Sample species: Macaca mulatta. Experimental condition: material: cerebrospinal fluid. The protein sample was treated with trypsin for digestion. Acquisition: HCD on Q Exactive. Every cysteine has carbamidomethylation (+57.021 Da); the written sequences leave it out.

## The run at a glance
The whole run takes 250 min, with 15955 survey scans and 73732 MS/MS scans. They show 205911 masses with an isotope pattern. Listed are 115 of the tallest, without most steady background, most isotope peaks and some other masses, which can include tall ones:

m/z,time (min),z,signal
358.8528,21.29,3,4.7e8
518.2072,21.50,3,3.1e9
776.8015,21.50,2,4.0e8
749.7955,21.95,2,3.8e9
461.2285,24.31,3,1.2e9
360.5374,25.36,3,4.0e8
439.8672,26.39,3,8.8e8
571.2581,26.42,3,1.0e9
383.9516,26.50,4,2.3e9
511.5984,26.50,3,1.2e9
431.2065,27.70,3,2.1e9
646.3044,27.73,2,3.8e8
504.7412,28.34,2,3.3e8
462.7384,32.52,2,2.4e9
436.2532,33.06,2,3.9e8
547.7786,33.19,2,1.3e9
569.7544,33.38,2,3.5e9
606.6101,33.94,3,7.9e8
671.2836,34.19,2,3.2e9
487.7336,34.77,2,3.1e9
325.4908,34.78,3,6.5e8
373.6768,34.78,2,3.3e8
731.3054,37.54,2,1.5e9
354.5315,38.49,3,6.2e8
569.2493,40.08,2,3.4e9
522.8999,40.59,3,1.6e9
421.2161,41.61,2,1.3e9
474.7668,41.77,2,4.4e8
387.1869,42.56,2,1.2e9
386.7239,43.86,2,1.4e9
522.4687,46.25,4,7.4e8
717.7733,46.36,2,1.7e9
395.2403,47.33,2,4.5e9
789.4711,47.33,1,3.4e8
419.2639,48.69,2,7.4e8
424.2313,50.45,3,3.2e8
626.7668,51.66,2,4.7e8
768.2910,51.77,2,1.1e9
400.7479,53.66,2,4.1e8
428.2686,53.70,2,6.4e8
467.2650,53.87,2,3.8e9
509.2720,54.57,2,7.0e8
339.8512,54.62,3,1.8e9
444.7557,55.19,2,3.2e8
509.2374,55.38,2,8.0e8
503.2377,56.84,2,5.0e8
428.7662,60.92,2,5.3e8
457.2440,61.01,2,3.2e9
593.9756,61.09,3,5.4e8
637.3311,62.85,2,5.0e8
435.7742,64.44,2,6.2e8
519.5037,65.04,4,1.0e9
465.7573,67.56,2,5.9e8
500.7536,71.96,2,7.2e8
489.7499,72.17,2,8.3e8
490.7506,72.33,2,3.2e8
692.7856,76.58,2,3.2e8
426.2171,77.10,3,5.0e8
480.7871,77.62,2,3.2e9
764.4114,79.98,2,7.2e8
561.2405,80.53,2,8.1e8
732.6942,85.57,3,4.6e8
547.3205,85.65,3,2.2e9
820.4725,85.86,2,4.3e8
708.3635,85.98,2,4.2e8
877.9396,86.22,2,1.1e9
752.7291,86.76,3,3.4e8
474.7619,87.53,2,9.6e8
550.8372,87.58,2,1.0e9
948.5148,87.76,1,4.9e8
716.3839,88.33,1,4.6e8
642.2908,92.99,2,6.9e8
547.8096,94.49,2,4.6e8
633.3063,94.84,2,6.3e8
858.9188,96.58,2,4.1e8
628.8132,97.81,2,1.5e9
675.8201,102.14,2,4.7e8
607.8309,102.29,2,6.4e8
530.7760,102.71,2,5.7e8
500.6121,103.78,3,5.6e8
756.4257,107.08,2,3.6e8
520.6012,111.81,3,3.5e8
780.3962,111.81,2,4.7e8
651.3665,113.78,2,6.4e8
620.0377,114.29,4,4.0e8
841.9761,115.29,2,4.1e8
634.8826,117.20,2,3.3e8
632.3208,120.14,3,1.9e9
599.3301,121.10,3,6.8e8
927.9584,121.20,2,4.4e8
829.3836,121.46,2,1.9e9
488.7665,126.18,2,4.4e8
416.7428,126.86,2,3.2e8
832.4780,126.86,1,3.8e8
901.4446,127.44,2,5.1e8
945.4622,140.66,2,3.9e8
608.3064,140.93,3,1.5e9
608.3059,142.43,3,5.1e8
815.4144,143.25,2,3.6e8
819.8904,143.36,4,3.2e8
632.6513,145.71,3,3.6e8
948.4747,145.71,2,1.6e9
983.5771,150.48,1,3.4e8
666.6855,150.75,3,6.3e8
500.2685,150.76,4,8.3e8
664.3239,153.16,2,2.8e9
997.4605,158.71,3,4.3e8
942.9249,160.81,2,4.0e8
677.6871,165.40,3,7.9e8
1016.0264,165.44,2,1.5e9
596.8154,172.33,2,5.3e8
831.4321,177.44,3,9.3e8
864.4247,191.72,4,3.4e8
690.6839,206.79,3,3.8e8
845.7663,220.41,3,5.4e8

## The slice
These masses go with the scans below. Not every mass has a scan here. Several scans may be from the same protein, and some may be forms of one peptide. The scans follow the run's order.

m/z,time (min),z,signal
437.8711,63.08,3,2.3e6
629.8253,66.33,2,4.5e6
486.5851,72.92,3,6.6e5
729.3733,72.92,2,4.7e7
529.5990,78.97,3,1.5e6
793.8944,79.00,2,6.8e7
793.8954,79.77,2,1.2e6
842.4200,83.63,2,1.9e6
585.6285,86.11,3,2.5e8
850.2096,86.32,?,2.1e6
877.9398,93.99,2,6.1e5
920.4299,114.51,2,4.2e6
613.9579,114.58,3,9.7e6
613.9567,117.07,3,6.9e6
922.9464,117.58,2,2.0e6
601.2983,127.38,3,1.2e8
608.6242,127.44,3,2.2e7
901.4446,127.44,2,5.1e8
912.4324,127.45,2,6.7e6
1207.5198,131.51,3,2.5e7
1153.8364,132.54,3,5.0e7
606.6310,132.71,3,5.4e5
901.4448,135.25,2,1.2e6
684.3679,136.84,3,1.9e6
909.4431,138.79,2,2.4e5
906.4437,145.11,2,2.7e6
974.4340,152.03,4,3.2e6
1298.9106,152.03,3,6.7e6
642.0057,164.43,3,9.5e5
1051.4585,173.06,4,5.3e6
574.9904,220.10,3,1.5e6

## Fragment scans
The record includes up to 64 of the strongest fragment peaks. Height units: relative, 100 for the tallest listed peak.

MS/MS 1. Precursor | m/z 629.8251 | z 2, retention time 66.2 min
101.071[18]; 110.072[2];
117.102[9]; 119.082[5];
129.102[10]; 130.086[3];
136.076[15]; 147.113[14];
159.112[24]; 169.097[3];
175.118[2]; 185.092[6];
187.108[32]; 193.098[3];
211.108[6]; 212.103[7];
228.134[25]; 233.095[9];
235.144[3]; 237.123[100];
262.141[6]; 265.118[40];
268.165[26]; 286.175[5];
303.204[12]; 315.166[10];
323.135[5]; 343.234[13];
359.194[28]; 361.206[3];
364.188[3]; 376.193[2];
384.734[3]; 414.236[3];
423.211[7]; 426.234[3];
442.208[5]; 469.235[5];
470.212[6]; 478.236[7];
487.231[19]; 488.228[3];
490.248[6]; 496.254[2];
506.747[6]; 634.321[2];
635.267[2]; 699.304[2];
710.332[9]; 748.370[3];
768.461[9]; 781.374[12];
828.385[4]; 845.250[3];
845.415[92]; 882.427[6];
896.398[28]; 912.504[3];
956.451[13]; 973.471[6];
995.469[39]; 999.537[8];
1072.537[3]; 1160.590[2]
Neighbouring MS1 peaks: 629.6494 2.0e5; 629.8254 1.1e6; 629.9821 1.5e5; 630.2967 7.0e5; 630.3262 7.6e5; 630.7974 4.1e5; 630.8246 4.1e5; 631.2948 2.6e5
Ion assignments: 147.113 y1+, 262.141 y2+, 359.194 y3+, 634.321 y5+, 748.370 y6+, 845.415 y7+, 423.211 y7++, 973.471 y8+, 487.231 y8++, 1072.537 y9+, 187.108 b2+, 286.175 b3+, 414.236 b4+, 129.102 y1-H2O+, 130.086 y1-NH3+, 469.235 y4-H2O+, 828.385 y7-NH3+, 956.451 y8-NH3+, 478.236 y8-H2O++, 169.097 b2-H2O+, 268.165 b3-H2O+, 159.112 a2+, 315.166 internal-SVQ, 101.071 Q immonium
First choice: VSVQPNFQPDK
Confidence in the match: high, 99%

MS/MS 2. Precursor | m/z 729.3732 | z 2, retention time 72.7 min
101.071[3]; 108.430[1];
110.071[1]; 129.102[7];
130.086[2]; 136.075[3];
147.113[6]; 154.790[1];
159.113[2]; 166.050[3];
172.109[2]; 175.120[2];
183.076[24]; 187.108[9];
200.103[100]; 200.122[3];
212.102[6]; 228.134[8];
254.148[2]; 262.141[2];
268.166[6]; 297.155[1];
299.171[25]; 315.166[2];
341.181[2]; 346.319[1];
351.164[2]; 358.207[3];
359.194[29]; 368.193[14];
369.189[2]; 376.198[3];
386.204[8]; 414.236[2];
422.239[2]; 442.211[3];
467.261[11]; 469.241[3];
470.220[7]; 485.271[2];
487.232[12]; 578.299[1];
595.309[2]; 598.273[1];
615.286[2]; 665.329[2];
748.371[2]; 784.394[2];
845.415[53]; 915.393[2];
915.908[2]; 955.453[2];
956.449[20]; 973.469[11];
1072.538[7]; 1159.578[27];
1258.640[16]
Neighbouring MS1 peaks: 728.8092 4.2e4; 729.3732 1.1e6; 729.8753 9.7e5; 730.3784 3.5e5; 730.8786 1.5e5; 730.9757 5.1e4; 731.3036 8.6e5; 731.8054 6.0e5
Against scan 1, the neutral mass is about 199.10 Da heavier. The peaks in common include that scan's y1+, y2+, y3+, y6+, y7+, y8+, y8++ and y9+. Moved by the same mass: that scan's b2+ to 386.204 (b4+ here), b3+ to 485.271 (b5+ here).
Ion assignments: 147.113 y1+, 262.141 y2+, 359.194 y3+, 748.371 y6+, 845.415 y7+, 973.469 y8+, 487.232 y8++, 1072.538 y9+, 1159.578 y10+, 1258.640 y11+, 200.103 b2+, 299.171 b3+, 386.204 b4+, 485.271 b5+, 129.102 y1-H2O+, 130.086 y1-NH3+, 341.181 y3-H2O+, 469.241 y4-H2O+, 470.220 y4-NH3+, 955.453 y8-H2O+, 956.449 y8-NH3+, 183.076 b2-NH3+, 368.193 b4-H2O+, 467.261 b5-H2O+, 172.109 a2+, 358.207 a4+, 159.113 internal-VS-CO, 187.108 internal-VS, 212.102 internal-PN, 228.134 internal-QV, 297.155 internal-QVS-H2O, 315.166 internal-QVS, 414.236 internal-QVSV, 101.071 Q immonium
First choice: AQVSVQPNFQPDK
Confidence in the match: high, 99%

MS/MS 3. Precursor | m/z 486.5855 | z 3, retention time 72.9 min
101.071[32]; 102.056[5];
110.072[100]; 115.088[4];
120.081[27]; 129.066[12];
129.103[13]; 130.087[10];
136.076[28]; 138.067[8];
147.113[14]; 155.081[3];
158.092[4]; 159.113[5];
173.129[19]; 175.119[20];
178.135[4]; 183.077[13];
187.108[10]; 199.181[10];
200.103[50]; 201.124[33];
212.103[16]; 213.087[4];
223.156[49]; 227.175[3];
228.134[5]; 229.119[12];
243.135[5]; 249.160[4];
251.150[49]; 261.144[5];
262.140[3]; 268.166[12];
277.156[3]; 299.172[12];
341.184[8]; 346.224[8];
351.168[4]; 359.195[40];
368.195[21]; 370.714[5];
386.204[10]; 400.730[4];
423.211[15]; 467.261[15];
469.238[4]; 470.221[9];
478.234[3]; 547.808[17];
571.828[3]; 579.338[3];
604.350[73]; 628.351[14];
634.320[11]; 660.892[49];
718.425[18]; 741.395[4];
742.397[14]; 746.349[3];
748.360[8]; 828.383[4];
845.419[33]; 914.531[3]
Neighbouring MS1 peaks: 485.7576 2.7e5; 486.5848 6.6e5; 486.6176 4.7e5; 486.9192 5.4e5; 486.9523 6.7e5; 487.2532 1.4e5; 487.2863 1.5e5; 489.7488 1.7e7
Same neutral mass as scan 2, in a different charge state and at about the same time. Shared peaks include that scan's b2+, b3+, b4+, y1+, y2+, y3+, y6+ and y7+.
Ion assignments: 147.113 y1+, 262.140 y2+, 359.195 y3+, 634.320 y5+, 748.360 y6+, 845.419 y7+, 423.211 y7++, 200.103 b2+, 299.172 b3+, 386.204 b4+, 129.103 y1-H2O+, 130.087 y1-NH3+, 341.184 y3-H2O+, 469.238 y4-H2O+, 470.221 y4-NH3+, 828.383 y7-NH3+, 478.234 y8-H2O++, 183.077 b2-NH3+, 368.195 b4-H2O+, 467.261 b5-H2O+, 101.071 Q immonium, 120.081 F immonium
First choice: AQVSVQPNFQPDK
Confidence in the match: high, 99%

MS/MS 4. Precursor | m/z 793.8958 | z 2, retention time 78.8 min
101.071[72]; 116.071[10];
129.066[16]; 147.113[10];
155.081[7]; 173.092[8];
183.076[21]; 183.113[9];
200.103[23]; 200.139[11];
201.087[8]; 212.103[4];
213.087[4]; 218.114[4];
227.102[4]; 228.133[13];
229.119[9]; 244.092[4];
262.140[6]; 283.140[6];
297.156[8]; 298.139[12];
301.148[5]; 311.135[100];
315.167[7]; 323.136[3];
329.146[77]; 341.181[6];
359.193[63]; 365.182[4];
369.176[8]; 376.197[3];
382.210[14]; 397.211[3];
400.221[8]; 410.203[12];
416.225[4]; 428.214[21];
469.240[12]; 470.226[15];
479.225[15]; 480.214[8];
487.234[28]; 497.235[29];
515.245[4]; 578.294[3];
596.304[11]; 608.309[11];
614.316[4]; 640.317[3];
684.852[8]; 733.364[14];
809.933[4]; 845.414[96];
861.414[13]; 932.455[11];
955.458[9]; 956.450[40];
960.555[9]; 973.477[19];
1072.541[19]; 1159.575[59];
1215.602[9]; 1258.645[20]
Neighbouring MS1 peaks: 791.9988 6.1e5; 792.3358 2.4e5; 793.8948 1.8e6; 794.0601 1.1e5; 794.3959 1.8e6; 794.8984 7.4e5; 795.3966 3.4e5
Relative to scan 3, the neutral mass is about 129.04 Da heavier. Shared peaks include that scan's y1+, y2+, y3+ and y7+. Moved by the same mass: that scan's b2+ to 329.146 (b3+ here), b3+ to 428.214 (b4+ here), b4+ to 515.245 (b5+ here).
Ion assignments: 147.113 y1+, 262.140 y2+, 359.193 y3+, 845.414 y7+, 973.477 y8+, 1072.541 y9+, 1159.575 y10+, 1258.645 y11+, 201.087 b2+, 329.146 b3+, 428.214 b4+, 515.245 b5+, 614.316 b6+, 341.181 y3-H2O+, 469.240 y4-H2O+, 470.226 y4-NH3+, 955.458 y8-H2O+, 956.450 y8-NH3+, 684.852 y12-H2O++, 183.076 b2-H2O+, 311.135 b3-H2O+, 410.203 b4-H2O+, 497.235 b5-H2O+, 596.304 b6-H2O+, 173.092 a2+, 301.148 a3+, 400.221 a4+, 200.103 internal-AQ, 200.139 internal-QV-CO, 212.103 internal-PN, 213.087 internal-PD, 228.133 internal-QV, 297.156 internal-QVS-H2O, 315.167 internal-QVS, 101.071 Q immonium
First choice: EAQVSVQPNFQPDK
Confidence in the match: high, 99%

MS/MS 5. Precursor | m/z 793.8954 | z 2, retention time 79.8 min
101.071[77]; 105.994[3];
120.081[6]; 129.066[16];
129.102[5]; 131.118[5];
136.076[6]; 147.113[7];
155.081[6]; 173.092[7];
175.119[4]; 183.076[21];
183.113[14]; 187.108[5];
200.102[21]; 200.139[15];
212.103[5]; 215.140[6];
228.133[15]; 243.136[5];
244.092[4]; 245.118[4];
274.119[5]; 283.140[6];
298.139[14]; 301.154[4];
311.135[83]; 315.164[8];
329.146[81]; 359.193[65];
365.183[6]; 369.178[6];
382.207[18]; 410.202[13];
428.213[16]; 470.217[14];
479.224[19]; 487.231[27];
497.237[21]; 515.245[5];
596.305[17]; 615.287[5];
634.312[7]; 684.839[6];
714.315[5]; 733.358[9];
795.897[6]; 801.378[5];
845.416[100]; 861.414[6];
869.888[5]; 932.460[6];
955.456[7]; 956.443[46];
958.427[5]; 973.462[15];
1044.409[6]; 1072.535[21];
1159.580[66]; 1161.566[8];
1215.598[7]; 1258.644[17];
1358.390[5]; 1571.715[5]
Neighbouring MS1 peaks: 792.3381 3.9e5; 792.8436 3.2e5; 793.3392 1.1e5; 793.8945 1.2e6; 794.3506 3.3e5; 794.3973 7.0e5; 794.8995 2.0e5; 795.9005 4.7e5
The same precursor as scan 4. The peaks in common include scan 4's b5+, y1+, y3+, y7+, y8+, y9+, y10+ and y11+.
Ion assignments: 147.113 y1+, 359.193 y3+, 634.312 y5+, 845.416 y7+, 973.462 y8+, 1072.535 y9+, 1159.580 y10+, 1258.644 y11+, 329.146 b3+, 428.213 b4+, 515.245 b5+, 129.102 y1-H2O+, 955.456 y8-H2O+, 956.443 y8-NH3+, 183.076 b2-H2O+, 311.135 b3-H2O+, 410.202 b4-H2O+, 497.237 b5-H2O+, 596.305 b6-H2O+, 173.092 a2+, 301.154 a3+, 187.108 internal-VS, 200.102 internal-AQ, 200.139 internal-QV-CO, 212.103 internal-PN, 228.133 internal-QV, 315.164 internal-QVS, 487.231 internal-QPNF, 101.071 Q immonium, 120.081 F immonium
First choice: EAQVSVQPNFQPDK
Confidence in the match: high, 99%

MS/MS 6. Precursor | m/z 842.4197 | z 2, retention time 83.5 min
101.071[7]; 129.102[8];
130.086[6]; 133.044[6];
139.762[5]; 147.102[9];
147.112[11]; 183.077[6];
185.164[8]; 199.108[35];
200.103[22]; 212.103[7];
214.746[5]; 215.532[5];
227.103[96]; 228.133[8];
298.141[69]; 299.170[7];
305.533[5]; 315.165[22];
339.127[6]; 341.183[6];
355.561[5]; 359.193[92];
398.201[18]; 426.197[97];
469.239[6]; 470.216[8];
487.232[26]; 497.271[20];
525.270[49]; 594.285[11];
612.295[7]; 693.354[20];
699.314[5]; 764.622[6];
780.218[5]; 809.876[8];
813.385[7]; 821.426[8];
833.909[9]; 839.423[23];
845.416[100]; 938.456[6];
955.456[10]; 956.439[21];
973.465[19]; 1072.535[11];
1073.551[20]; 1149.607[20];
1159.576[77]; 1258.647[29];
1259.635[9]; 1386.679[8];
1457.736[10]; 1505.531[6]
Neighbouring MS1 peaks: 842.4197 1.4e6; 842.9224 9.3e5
Relative to scan 4, this peptide measures about 97.05 Da heavier. Recurring here: that scan's y1+, y3+, y7+, y8+, y9+, y10+ and y11+. Shifted by that mass: scan 4's b2+ to 298.141 (b3+ here), b3+ to 426.197 (b4+ here), b4+ to 525.270 (b5+ here), b5+ to 612.295 (b6+ here).
Ion assignments: 147.112 y1+, 359.193 y3+, 845.416 y7+, 973.465 y8+, 487.232 y8++, 1072.535 y9+, 1159.576 y10+, 1258.647 y11+, 1386.679 y12+, 1457.736 y13+, 227.103 b2+, 298.141 b3+, 426.197 b4+, 525.270 b5+, 612.295 b6+, 839.423 b8+, 129.102 y1-H2O+, 130.086 y1-NH3+, 341.183 y3-H2O+, 469.239 y4-H2O+, 470.216 y4-NH3+, 955.456 y8-H2O+, 956.439 y8-NH3+, 594.285 b6-H2O+, 693.354 b7-H2O+, 821.426 b8-H2O+, 199.108 a2+, 398.201 a4+, 497.271 a5+, 833.909 precursor-NH3++, 200.103 internal-AQ, 212.103 internal-PN, 228.133 internal-QV, 299.170 internal-AQV, 315.165 internal-QVS, 101.071 Q immonium
First choice: PEAQVSVQPNFQPDK
Confidence in the match: high, 99%

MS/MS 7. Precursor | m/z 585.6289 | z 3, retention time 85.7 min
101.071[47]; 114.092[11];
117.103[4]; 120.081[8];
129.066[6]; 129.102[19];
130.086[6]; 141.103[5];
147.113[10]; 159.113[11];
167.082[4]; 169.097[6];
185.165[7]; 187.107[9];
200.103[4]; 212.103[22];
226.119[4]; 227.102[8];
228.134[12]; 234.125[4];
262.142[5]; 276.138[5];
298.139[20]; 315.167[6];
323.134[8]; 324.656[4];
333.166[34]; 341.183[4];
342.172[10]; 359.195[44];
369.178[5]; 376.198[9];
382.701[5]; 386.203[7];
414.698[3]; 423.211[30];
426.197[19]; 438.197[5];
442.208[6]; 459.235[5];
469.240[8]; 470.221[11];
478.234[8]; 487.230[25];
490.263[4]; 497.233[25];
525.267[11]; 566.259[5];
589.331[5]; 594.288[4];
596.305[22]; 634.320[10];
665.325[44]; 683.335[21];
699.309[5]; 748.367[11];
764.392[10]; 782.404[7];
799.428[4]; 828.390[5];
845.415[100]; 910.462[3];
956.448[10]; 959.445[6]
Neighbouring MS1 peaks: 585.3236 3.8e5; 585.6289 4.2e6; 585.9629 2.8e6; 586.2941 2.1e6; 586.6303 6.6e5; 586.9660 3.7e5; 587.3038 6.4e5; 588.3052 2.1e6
Against scan 6, this peptide measures about 71.04 Da heavier. The peaks in common include scan 6's y1+, y3+ and y7+. Shifted by that mass: that scan's b2+ to 298.139 (b3+ here), b3+ to 369.178 (b4+ here), b4+ to 497.233 (b5+ here), b5+ to 596.305 (b6+ here), b6+ to 683.335 (b7+ here).
Ion assignments: 147.113 y1+, 262.142 y2+, 359.195 y3+, 634.320 y5+, 748.367 y6+, 845.415 y7+, 423.211 y7++, 169.097 b2+, 298.139 b3+, 369.178 b4+, 497.233 b5+, 596.305 b6+, 683.335 b7+, 782.404 b8+, 910.462 b9+, 129.102 y1-H2O+, 130.086 y1-NH3+, 341.183 y3-H2O+, 469.240 y4-H2O+, 470.221 y4-NH3+, 828.390 y7-NH3+, 414.698 y7-NH3++, 956.448 y8-NH3+, 478.234 y8-H2O++, 665.325 b7-H2O+, 764.392 b8-H2O+, 141.103 a2+, 159.113 internal-VS-CO, 187.107 internal-VS, 200.103 internal-AQ, 212.103 internal-PN, 226.119 internal-QP, 227.102 internal-PE, 228.134 internal-QV, 315.167 internal-QVS, 386.203 internal-AQVS, 426.197 internal-PEAQ, 487.230 internal-QPNF, 525.267 internal-PEAQV, 699.309 internal-PNFQPD, 101.071 Q immonium, 120.081 F immonium
First choice: APEAQVSVQPNFQPDK
Confidence in the match: high, 99%

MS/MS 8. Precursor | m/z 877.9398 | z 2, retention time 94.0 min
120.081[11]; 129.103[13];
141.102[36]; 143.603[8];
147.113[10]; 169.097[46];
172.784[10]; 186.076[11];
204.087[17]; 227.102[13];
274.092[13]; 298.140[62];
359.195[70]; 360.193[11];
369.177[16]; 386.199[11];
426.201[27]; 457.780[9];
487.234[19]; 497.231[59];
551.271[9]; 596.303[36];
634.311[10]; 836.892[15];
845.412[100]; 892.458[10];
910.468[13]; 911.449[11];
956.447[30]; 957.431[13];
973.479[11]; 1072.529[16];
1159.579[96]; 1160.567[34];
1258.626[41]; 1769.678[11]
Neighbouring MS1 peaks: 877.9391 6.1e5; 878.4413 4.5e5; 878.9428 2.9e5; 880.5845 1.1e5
Same neutral mass as scan 7, at another charge, but 8 min later. The peaks in common include that scan's b4+, b5+, b6+, b9+, y1+, y3+, y5+ and y7+.
Ion assignments: 147.113 y1+, 359.195 y3+, 634.311 y5+, 845.412 y7+, 973.479 y8+, 487.234 y8++, 1072.529 y9+, 1159.579 y10+, 1258.626 y11+, 169.097 b2+, 298.140 b3+, 369.177 b4+, 497.231 b5+, 596.303 b6+, 910.468 b9+, 129.103 y1-H2O+, 956.447 y8-NH3+, 892.458 b9-H2O+, 141.102 a2+, 227.102 internal-PE, 120.081 F immonium
First choice: APEAQVSVQPNFQPDK
Confidence in the match: high, 99%

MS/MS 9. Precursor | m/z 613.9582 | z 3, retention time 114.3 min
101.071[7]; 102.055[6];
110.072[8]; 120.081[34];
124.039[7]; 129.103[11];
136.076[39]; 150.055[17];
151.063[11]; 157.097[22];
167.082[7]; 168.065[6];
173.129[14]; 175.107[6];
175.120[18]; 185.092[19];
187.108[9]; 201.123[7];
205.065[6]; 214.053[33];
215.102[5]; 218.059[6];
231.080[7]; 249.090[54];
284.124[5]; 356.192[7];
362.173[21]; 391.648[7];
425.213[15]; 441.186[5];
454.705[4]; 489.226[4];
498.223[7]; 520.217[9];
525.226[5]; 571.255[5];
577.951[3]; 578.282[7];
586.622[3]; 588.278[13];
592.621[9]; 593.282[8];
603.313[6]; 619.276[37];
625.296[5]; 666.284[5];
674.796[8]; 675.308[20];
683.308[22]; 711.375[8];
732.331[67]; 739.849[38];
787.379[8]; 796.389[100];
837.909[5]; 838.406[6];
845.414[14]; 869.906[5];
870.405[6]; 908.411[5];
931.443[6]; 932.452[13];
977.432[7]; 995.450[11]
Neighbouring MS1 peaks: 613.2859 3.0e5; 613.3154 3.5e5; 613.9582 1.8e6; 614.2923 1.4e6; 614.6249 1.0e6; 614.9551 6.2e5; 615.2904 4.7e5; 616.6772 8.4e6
Ion assignments: 175.120 y1+, 425.213 y3+, 588.278 y4+, 675.308 y5+, 732.331 y6+, 845.414 y7+, 932.452 y8+, 619.276 y11++, 683.308 y12++, 739.849 y13++, 796.389 y14++, 869.906 y15++, 249.090 b2+, 362.173 b3+, 603.313 b5+, 908.411 b8+, 995.450 b9+, 571.255 y4-NH3+, 674.796 y12-NH3++, 787.379 y14-H2O++, 837.909 y15-CH4SO++, 185.092 b2-CH4SO+, 231.080 b2-H2O+, 931.443 b9-CH4SO+, 977.432 b9-H2O+, 592.621 precursor-CH4SO+++, 173.129 internal-SL-CO, 201.123 internal-SL, 101.071 Q immonium, 136.076 Y immonium, 838.406 y15-CH4SO++ isotope, 870.405 y15++ isotope
First choice: TM[Oxidation]LLQPGESLGSYSYR with a sodium ion in place of a proton (+21.982 Da) (unlocalised)
Confidence in the match: fairly high, 90%

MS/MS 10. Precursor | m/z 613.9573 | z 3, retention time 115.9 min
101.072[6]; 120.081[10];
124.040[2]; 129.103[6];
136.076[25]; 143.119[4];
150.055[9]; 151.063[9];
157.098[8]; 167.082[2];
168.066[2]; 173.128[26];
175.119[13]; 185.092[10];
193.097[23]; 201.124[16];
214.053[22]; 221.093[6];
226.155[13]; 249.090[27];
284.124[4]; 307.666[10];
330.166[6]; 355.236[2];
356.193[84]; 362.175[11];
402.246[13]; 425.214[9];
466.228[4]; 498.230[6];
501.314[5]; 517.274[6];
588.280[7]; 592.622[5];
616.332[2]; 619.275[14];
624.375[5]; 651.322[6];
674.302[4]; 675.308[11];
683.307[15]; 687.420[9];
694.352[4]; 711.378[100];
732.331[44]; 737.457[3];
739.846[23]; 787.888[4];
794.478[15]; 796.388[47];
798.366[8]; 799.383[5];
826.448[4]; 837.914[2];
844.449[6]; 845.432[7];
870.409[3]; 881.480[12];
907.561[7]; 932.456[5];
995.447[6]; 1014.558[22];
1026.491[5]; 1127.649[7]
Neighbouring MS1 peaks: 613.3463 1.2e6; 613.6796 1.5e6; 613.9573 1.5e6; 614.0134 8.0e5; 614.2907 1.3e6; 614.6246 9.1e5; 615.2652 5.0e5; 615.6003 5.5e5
The same precursor as scan 9, but 2 min later. The peaks in common include that scan's y4+, y5+, y6+, y8+, y11++, y12++, y13++ and y14++.
Ion assignments: 175.119 y1+, 425.214 y3+, 588.280 y4+, 675.308 y5+, 732.331 y6+, 932.456 y8+, 619.275 y11++, 683.307 y12++, 739.846 y13++, 796.388 y14++, 249.090 b2+, 362.175 b3+, 995.447 b9+, 674.302 y12-H2O++, 185.092 b2-CH4SO+, 221.093 a2+, 592.622 precursor-CH4SO+++, 355.236 internal-LLQ, 101.072 Q immonium, 136.076 Y immonium
First choice: TM[Oxidation]LLQPGESLGSYSYR with a sodium ion in place of a proton (+21.982 Da) (unlocalised)
Confidence in the match: fairly high, 90%

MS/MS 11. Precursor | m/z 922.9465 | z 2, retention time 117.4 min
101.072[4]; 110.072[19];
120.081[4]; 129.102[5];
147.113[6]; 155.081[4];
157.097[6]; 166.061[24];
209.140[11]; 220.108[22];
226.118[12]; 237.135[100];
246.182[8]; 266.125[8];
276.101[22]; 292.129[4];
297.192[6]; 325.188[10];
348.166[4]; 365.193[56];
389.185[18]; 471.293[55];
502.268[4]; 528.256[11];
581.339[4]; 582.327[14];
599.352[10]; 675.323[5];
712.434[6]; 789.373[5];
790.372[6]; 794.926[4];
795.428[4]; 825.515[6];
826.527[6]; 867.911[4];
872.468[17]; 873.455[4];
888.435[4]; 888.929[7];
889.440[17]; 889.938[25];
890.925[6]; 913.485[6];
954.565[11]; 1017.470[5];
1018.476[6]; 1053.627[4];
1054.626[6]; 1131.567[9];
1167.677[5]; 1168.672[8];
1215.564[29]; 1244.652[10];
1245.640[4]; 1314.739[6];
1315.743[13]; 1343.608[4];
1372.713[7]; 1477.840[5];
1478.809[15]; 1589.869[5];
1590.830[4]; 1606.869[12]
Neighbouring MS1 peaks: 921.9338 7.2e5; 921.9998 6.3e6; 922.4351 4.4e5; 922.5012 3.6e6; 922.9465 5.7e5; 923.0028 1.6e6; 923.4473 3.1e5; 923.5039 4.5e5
Ion assignments: 1215.564 y11+, 276.101 b2+, 389.185 b3+, 502.268 b4+, 101.072 Q immonium
First choice: [Carbamyl]-TMLLQPGESLGSYSYR
Confidence in the match: low, 40%

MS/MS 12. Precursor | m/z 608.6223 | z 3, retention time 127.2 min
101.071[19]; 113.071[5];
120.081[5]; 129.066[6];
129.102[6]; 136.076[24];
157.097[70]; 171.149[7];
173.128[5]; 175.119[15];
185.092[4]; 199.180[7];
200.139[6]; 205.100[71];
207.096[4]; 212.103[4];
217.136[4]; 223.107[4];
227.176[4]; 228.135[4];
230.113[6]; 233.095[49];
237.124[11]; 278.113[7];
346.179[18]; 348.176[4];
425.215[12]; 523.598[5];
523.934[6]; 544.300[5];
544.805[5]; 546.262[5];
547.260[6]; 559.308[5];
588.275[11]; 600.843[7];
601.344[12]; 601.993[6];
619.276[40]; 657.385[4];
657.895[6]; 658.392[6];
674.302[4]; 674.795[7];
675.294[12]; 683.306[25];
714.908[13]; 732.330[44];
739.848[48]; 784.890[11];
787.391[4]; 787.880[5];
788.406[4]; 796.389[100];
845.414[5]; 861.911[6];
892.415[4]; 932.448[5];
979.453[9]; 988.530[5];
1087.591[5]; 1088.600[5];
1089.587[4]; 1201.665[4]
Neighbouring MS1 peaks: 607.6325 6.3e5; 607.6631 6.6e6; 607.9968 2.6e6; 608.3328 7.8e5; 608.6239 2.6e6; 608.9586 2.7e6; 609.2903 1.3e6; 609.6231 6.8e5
Relative to scan 10, the neutral mass is about 16.01 Da lighter. Shared peaks include that scan's y3+, y4+, y6+, y8+, y11++, y12++, y13++ and y14++. Moved by the same mass: scan 10's b3+ to 346.179, b9+ to 979.453.
Ion assignments: 175.119 y1+, 425.215 y3+, 588.275 y4+, 732.330 y6+, 845.414 y7+, 932.448 y8+, 619.276 y11++, 683.306 y12++, 739.848 y13++, 796.389 y14++, 861.911 y15++, 233.095 b2+, 346.179 b3+, 892.415 b8+, 979.453 b9+, 674.302 y12-H2O++, 674.795 y12-NH3++, 787.391 y14-H2O++, 787.880 y14-NH3++, 205.100 a2+, 199.180 internal-LL-CO, 227.176 internal-LL, 101.071 Q immonium, 136.076 Y immonium, 675.294 y12-NH3++ isotope
First choice: TMLLQPGESLGSYSYR plus a sodium ion in place of a proton (+21.982 Da), site not determined
Confidence in the match: fairly high, 90%

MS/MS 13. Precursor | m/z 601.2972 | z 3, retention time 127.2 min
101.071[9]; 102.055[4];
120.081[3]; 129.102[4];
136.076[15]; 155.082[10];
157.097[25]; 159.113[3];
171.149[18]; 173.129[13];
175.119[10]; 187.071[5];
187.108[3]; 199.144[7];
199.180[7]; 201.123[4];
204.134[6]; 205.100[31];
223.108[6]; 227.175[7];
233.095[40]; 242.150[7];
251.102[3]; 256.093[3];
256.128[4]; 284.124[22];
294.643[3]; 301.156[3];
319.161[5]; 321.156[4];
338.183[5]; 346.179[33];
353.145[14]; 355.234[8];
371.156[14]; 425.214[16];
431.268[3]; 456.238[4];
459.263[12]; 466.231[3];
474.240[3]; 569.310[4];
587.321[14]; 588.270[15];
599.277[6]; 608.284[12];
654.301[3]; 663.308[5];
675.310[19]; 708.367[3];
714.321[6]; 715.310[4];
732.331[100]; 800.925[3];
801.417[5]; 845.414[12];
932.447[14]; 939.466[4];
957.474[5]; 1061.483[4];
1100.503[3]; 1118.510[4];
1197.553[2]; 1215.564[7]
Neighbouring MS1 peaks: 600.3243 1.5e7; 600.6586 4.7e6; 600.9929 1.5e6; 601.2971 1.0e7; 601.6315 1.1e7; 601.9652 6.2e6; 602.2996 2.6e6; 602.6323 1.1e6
Relative to scan 12, this peptide measures about 21.98 Da lighter. Recurring here: scan 12's b2+, b3+, y1+, y3+, y6+, y7+ and y8+. Shifted by that mass, divided by the ion's charge: scan 12's b9+ to 957.474, y11++ to 608.284.
Ion assignments: 175.119 y1+, 338.183 y2+, 425.214 y3+, 294.643 y4++, 675.310 y5+, 732.331 y6+, 845.414 y7+, 932.447 y8+, 1061.483 y9+, 1118.510 y10+, 1215.564 y11+, 608.284 y11++, 233.095 b2+, 346.179 b3+, 459.263 b4+, 587.321 b5+, 957.474 b9+, 321.156 y2-NH3+, 714.321 y6-H2O+, 715.310 y6-NH3+, 1100.503 y10-H2O+, 1197.553 y11-H2O+, 599.277 y11-H2O++, 663.308 y12-H2O++, 569.310 b5-H2O+, 939.466 b9-H2O+, 205.100 a2+, 431.268 a4+, 155.082 internal-PG, 173.129 internal-SL-CO, 187.071 internal-GE, 199.180 internal-LL-CO, 201.123 internal-SL, 223.108 internal-SY-CO, 227.175 internal-LL, 242.150 internal-LQ, 251.102 internal-SY, 284.124 internal-PGE, 355.234 internal-LLQ, 371.156 internal-PGES, 101.071 Q immonium, 102.055 E immonium, 136.076 Y immonium
First choice: TMLLQPGESLGSYSYR
Confidence in the match: high, 99%

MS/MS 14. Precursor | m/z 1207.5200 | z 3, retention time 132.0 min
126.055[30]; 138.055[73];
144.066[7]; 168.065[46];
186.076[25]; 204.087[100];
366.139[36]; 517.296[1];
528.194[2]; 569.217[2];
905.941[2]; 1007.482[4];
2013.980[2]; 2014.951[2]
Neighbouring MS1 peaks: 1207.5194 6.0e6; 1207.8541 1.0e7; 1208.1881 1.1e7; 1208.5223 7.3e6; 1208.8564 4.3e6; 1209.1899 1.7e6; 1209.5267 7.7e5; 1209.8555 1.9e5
Ion assignments: no ion series assigned
First choice: no reliable match

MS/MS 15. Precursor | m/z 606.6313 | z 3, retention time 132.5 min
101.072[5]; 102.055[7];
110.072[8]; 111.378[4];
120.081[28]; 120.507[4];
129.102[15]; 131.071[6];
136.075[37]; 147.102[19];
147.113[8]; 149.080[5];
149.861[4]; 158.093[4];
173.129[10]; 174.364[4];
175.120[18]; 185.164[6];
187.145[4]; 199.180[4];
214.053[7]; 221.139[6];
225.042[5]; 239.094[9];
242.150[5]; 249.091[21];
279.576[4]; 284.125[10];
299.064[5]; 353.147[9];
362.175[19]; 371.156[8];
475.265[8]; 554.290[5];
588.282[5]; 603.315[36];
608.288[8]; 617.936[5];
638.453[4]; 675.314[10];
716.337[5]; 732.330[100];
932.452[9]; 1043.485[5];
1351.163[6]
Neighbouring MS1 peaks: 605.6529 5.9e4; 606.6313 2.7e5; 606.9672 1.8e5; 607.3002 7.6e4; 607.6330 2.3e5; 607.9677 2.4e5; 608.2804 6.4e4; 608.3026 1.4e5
Against scan 13, the neutral mass is about 16.00 Da heavier. Recurring here: scan 13's y1+, y5+, y6+, y8+ and y11++. Shifted by that mass: scan 13's b2+ to 249.091, b3+ to 362.175, b4+ to 475.265, b5+ to 603.315.
Ion assignments: 175.120 y1+, 588.282 y4+, 675.314 y5+, 732.330 y6+, 932.452 y8+, 608.288 y11++, 249.091 b2+, 362.175 b3+, 475.265 b4+, 603.315 b5+, 158.093 y1-NH3+, 1043.485 y9-H2O+, 242.150 internal-LQ, 284.125 internal-PGE, 371.156 internal-PGES, 101.072 Q immonium, 102.055 E immonium, 136.075 Y immonium
First choice: TM[Oxidation]LLQPGESLGSYSYR
Confidence in the match: high, 99%

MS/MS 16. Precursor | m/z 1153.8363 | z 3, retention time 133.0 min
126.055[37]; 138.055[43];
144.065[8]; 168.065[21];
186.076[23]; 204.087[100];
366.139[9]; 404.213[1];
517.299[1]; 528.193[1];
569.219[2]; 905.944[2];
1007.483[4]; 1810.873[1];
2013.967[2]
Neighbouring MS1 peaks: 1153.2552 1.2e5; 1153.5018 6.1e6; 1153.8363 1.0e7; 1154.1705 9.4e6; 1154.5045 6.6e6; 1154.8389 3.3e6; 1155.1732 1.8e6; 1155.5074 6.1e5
Ion assignments: no ion series assigned
First choice: unassigned

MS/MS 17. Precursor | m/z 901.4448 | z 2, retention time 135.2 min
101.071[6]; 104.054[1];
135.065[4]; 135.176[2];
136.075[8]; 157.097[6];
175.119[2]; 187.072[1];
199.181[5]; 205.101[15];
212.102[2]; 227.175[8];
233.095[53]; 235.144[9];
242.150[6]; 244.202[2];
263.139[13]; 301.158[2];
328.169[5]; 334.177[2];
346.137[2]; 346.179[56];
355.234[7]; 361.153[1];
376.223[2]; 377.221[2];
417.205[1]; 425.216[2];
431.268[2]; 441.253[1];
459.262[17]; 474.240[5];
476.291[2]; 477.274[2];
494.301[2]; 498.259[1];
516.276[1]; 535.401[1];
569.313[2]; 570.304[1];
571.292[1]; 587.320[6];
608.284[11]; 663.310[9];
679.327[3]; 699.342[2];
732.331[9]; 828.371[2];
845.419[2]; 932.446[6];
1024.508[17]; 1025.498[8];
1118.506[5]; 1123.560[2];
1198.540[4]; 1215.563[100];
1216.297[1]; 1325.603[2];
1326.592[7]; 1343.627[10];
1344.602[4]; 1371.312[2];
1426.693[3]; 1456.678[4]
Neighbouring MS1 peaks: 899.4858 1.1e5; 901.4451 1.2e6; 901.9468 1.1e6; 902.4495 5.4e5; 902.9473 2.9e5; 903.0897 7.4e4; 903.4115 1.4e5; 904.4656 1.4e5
The same neutral mass as scan 13, in a different charge state, but 8 min later. The peaks in common include scan 13's y1+, y3+, y6+, y7+, y8+, y10+, y11+ and y11++.
Ion assignments: 175.119 y1+, 425.216 y3+, 732.331 y6+, 845.419 y7+, 932.446 y8+, 1118.506 y10+, 1215.563 y11+, 608.284 y11++, 1343.627 y12+, 233.095 b2+, 346.179 b3+, 459.262 b4+, 587.320 b5+, 1198.540 y11-NH3+, 1325.603 y12-H2O+, 1326.592 y12-NH3+, 663.310 y12-H2O++, 328.169 b3-H2O+, 441.253 b4-H2O+, 569.313 b5-H2O+, 205.101 a2+, 431.268 a4+, 187.072 internal-GE, 199.181 internal-LL-CO, 227.175 internal-LL, 242.150 internal-LQ, 355.234 internal-LLQ, 101.071 Q immonium, 104.054 M immonium, 136.075 Y immonium
First choice: TMLLQPGESLGSYSYR
Confidence in the match: high, 99%

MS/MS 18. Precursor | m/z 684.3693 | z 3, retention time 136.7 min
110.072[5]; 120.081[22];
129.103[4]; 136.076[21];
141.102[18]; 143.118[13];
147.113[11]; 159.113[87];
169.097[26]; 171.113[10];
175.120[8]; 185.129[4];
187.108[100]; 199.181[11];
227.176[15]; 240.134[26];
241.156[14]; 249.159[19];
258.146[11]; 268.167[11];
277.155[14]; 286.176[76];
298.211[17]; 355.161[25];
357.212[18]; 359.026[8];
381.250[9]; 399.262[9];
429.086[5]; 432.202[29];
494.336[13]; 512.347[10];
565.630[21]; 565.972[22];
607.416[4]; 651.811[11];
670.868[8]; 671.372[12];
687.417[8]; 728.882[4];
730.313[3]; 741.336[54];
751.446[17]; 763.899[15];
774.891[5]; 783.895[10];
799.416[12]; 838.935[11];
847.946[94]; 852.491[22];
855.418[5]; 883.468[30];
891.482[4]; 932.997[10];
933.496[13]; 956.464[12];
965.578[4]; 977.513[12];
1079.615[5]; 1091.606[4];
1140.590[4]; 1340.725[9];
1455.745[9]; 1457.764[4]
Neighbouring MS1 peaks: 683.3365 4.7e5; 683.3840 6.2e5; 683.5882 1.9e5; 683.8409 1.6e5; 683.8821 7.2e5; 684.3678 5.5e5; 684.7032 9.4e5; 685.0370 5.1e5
Ion assignments: 147.113 y1+, 751.446 y6+, 852.491 y7+, 965.578 y8+, 1079.615 y9+, 1340.725 y12+, 670.868 y12++, 1455.745 y13+, 763.899 y14++, 799.416 y15++, 847.946 y16++, 883.468 y17++, 932.997 y18++, 187.108 b2+, 286.176 b3+, 357.212 b4+, 129.103 y1-H2O+, 838.935 y16-H2O++, 169.097 b2-H2O+, 268.167 b3-H2O+, 159.113 a2+, 143.118 internal-VA-CO, 171.113 internal-VA, 240.134 internal-APA, 355.161 internal-PAAD, 120.081 F immonium, 671.372 y12++ isotope, 933.496 y18++ isotope
First choice: SVVAPAADGGFNLTSTFLRK
Confidence in the match: high, 99%
Likely also present: LLALTLPPDPCR [z=2] - 175.120 y1+, 227.176 b2+, 298.211 b3+, 432.202 y3+, 512.347 b5+, 741.336 y6+

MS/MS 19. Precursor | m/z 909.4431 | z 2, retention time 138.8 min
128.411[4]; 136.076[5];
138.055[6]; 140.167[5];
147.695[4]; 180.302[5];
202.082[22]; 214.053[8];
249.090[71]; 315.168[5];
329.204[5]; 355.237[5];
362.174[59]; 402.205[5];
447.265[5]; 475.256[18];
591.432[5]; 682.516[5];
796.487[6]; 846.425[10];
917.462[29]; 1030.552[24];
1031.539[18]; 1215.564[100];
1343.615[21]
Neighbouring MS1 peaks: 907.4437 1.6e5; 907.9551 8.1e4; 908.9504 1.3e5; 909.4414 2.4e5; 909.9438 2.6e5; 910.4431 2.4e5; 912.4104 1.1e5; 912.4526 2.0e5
The same neutral mass as scan 15, at another charge, but 6 min later. The peaks in common include that scan's b2+, b3+ and b4+.
Ion assignments: 1215.564 y11+, 1343.615 y12+, 249.090 b2+, 362.174 b3+, 475.256 b4+, 447.265 a4+, 136.076 Y immonium
First choice: TM[Oxidation]LLQPGESLGSYSYR
Confidence in the match: fairly high, 90%

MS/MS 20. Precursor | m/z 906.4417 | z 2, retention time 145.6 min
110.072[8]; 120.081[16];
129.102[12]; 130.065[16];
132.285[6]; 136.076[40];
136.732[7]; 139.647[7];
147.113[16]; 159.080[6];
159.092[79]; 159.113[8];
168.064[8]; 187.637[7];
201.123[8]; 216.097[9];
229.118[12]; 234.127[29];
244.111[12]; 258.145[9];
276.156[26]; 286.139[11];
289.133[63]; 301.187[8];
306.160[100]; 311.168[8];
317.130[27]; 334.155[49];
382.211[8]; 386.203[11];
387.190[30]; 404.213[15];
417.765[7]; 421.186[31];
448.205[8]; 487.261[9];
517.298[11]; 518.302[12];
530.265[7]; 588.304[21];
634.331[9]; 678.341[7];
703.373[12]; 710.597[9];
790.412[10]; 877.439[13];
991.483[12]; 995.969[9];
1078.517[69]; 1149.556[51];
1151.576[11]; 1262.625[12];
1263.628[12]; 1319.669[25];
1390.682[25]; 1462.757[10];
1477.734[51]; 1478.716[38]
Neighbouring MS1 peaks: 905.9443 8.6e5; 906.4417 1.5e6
Ion assignments: 147.113 y1+, 276.156 y2+, 404.213 y3+, 517.298 y4+, 703.373 y5+, 790.412 y6+, 877.439 y7+, 991.483 y8+, 1078.517 y9+, 1149.556 y10+, 1262.625 y11+, 1319.669 y12+, 1390.682 y13+, 1477.734 y14+, 334.155 b2+, 421.186 b3+, 129.102 y1-H2O+, 258.145 y2-H2O+, 386.203 y3-H2O+, 387.190 y3-NH3+, 306.160 a2+, 216.097 internal-SAG, 120.081 F immonium, 159.092 W immonium, 518.302 y4+ isotope, 1263.628 y11+ isotope
First choice: WFSAGLASNSSWLQEK at M+1
Confidence in the match: high, 99%

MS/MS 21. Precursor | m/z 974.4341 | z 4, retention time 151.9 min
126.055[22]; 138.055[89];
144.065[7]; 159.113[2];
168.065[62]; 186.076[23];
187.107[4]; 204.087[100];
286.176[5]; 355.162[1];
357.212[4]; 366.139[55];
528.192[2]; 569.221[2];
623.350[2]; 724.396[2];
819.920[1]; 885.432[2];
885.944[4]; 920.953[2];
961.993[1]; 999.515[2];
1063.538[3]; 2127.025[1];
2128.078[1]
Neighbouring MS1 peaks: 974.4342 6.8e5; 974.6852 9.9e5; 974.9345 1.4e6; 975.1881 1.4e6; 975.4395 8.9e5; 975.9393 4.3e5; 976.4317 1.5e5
Ion assignments: 623.350 y5+, 724.396 y6+, 187.107 b2+, 286.176 b3+, 357.212 b4+, 159.113 a2+, 138.055 oxonium HexNAc fragment, 144.065 oxonium HexNAc fragment, 168.065 oxonium HexNAc-2H2O, 186.076 oxonium HexNAc-H2O, 204.087 oxonium HexNAc, 366.139 oxonium HexHexNAc, 528.192 oxonium Hex2HexNAc, 961.993 Y0++, 1063.538 Y1++, 355.162 internal-PAAD
First choice: SVVAPAADGGFNLTSTFLR plus an N-glycan near 1972 Da; its composition is open
Confidence in the match: fairly high, 90%

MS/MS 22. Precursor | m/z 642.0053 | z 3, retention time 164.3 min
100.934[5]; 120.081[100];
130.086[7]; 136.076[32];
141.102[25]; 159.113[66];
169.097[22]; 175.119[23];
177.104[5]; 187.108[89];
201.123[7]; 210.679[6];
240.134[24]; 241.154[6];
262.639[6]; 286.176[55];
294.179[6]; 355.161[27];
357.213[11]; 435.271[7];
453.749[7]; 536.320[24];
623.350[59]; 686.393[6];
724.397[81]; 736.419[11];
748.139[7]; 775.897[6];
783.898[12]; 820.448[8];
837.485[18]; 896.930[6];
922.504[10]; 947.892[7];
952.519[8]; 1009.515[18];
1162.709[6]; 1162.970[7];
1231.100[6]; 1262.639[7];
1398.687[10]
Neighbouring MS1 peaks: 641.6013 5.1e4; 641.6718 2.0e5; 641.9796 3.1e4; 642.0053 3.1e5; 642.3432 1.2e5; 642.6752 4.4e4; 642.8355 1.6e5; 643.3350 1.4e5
Ion assignments: 175.119 y1+, 435.271 y3+, 536.320 y4+, 623.350 y5+, 724.397 y6+, 837.485 y7+, 783.898 y15++, 187.108 b2+, 286.176 b3+, 357.213 b4+, 169.097 b2-H2O+, 159.113 a2+, 240.134 internal-APA, 355.161 internal-PAAD, 120.081 F immonium
First choice: SVVAPAADGGFNLTSTFLR at M+1
Confidence in the match: high, 99%

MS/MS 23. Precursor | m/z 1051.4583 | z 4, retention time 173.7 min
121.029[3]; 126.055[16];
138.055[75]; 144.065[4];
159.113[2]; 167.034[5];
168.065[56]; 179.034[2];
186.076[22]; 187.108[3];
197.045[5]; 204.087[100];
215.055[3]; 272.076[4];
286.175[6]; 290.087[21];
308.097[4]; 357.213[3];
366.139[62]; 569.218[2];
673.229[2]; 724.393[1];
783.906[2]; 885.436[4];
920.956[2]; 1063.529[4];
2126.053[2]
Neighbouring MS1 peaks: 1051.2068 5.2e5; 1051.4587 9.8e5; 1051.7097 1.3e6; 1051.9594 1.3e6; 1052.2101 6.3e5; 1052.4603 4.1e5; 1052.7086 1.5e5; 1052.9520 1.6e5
Ion assignments: no ion series assigned
First choice: none found

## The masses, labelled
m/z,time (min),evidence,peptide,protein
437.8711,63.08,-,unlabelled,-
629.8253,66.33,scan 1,VSVQPNFQPDK,PTGDS
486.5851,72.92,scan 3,AQVSVQPNFQPDK,PTGDS
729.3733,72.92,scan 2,AQVSVQPNFQPDK,PTGDS
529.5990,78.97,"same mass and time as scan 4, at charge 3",EAQVSVQPNFQPDK,PTGDS
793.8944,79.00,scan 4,EAQVSVQPNFQPDK,PTGDS
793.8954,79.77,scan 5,EAQVSVQPNFQPDK,PTGDS
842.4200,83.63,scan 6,PEAQVSVQPNFQPDK,PTGDS
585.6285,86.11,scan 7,APEAQVSVQPNFQPDK,PTGDS
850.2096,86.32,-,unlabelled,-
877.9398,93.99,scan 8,APEAQVSVQPNFQPDK,PTGDS
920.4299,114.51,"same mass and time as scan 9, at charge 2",TM[Oxidation]LLQPGESLGSYSYR with a sodium ion in place of a proton (+21.982 Da) (unlocalised),PTGDS
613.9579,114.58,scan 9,"TM[Oxidation]LLQPGESLGSYSYR and a sodium ion in place of a proton (+21.982 Da), position not fixed by the fragments",PTGDS
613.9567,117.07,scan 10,TM[Oxidation]LLQPGESLGSYSYR + a sodium ion in place of a proton (+21.982 Da) (site open),PTGDS
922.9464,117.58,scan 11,[Carbamyl]-TMLLQPGESLGSYSYR (only a guess),"PTGDS, if the peptide is right"
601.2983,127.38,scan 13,TMLLQPGESLGSYSYR,PTGDS
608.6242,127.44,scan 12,"TMLLQPGESLGSYSYR and a sodium ion in place of a proton (+21.982 Da), position not fixed by the fragments",PTGDS
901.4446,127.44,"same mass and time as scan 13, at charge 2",TMLLQPGESLGSYSYR,PTGDS
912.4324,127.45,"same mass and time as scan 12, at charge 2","TMLLQPGESLGSYSYR plus a sodium ion in place of a proton (+21.982 Da), site not determined",PTGDS
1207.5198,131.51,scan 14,unlabelled,-
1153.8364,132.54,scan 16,unlabelled,-
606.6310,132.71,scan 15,TM[Oxidation]LLQPGESLGSYSYR,PTGDS
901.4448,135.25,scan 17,TMLLQPGESLGSYSYR,PTGDS
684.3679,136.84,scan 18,SVVAPAADGGFNLTSTFLRK,PTGDS
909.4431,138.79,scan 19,TM[Oxidation]LLQPGESLGSYSYR,PTGDS
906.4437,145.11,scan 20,WFSAGLASNSSWLQEK at M+1,PTGDS
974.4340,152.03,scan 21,SVVAPAADGGFNLTSTFLR plus an N-glycan near 1972 Da; its composition is open,PTGDS
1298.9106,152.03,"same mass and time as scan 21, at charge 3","SVVAPAADGGFNLTSTFLR with an N-glycan of about 1972 Da, composition not settled",PTGDS
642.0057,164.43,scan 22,SVVAPAADGGFNLTSTFLR at M+1,PTGDS
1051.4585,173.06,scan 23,unlabelled,-
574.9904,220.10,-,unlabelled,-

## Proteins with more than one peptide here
- Scans 1, 2, 3, 4, 5, 6, 7, 8, 9, 10, 12, 13, 15, 17, 18, 19, 20, 21 and 22: 9 peptides of Prostaglandin-H2 D-isomerase (PTGDS, F7EEW0). These scans cover residues 23-38, 43-58, 67-86 and 93-108 of its 190 residues. Scan 11 may belong here too.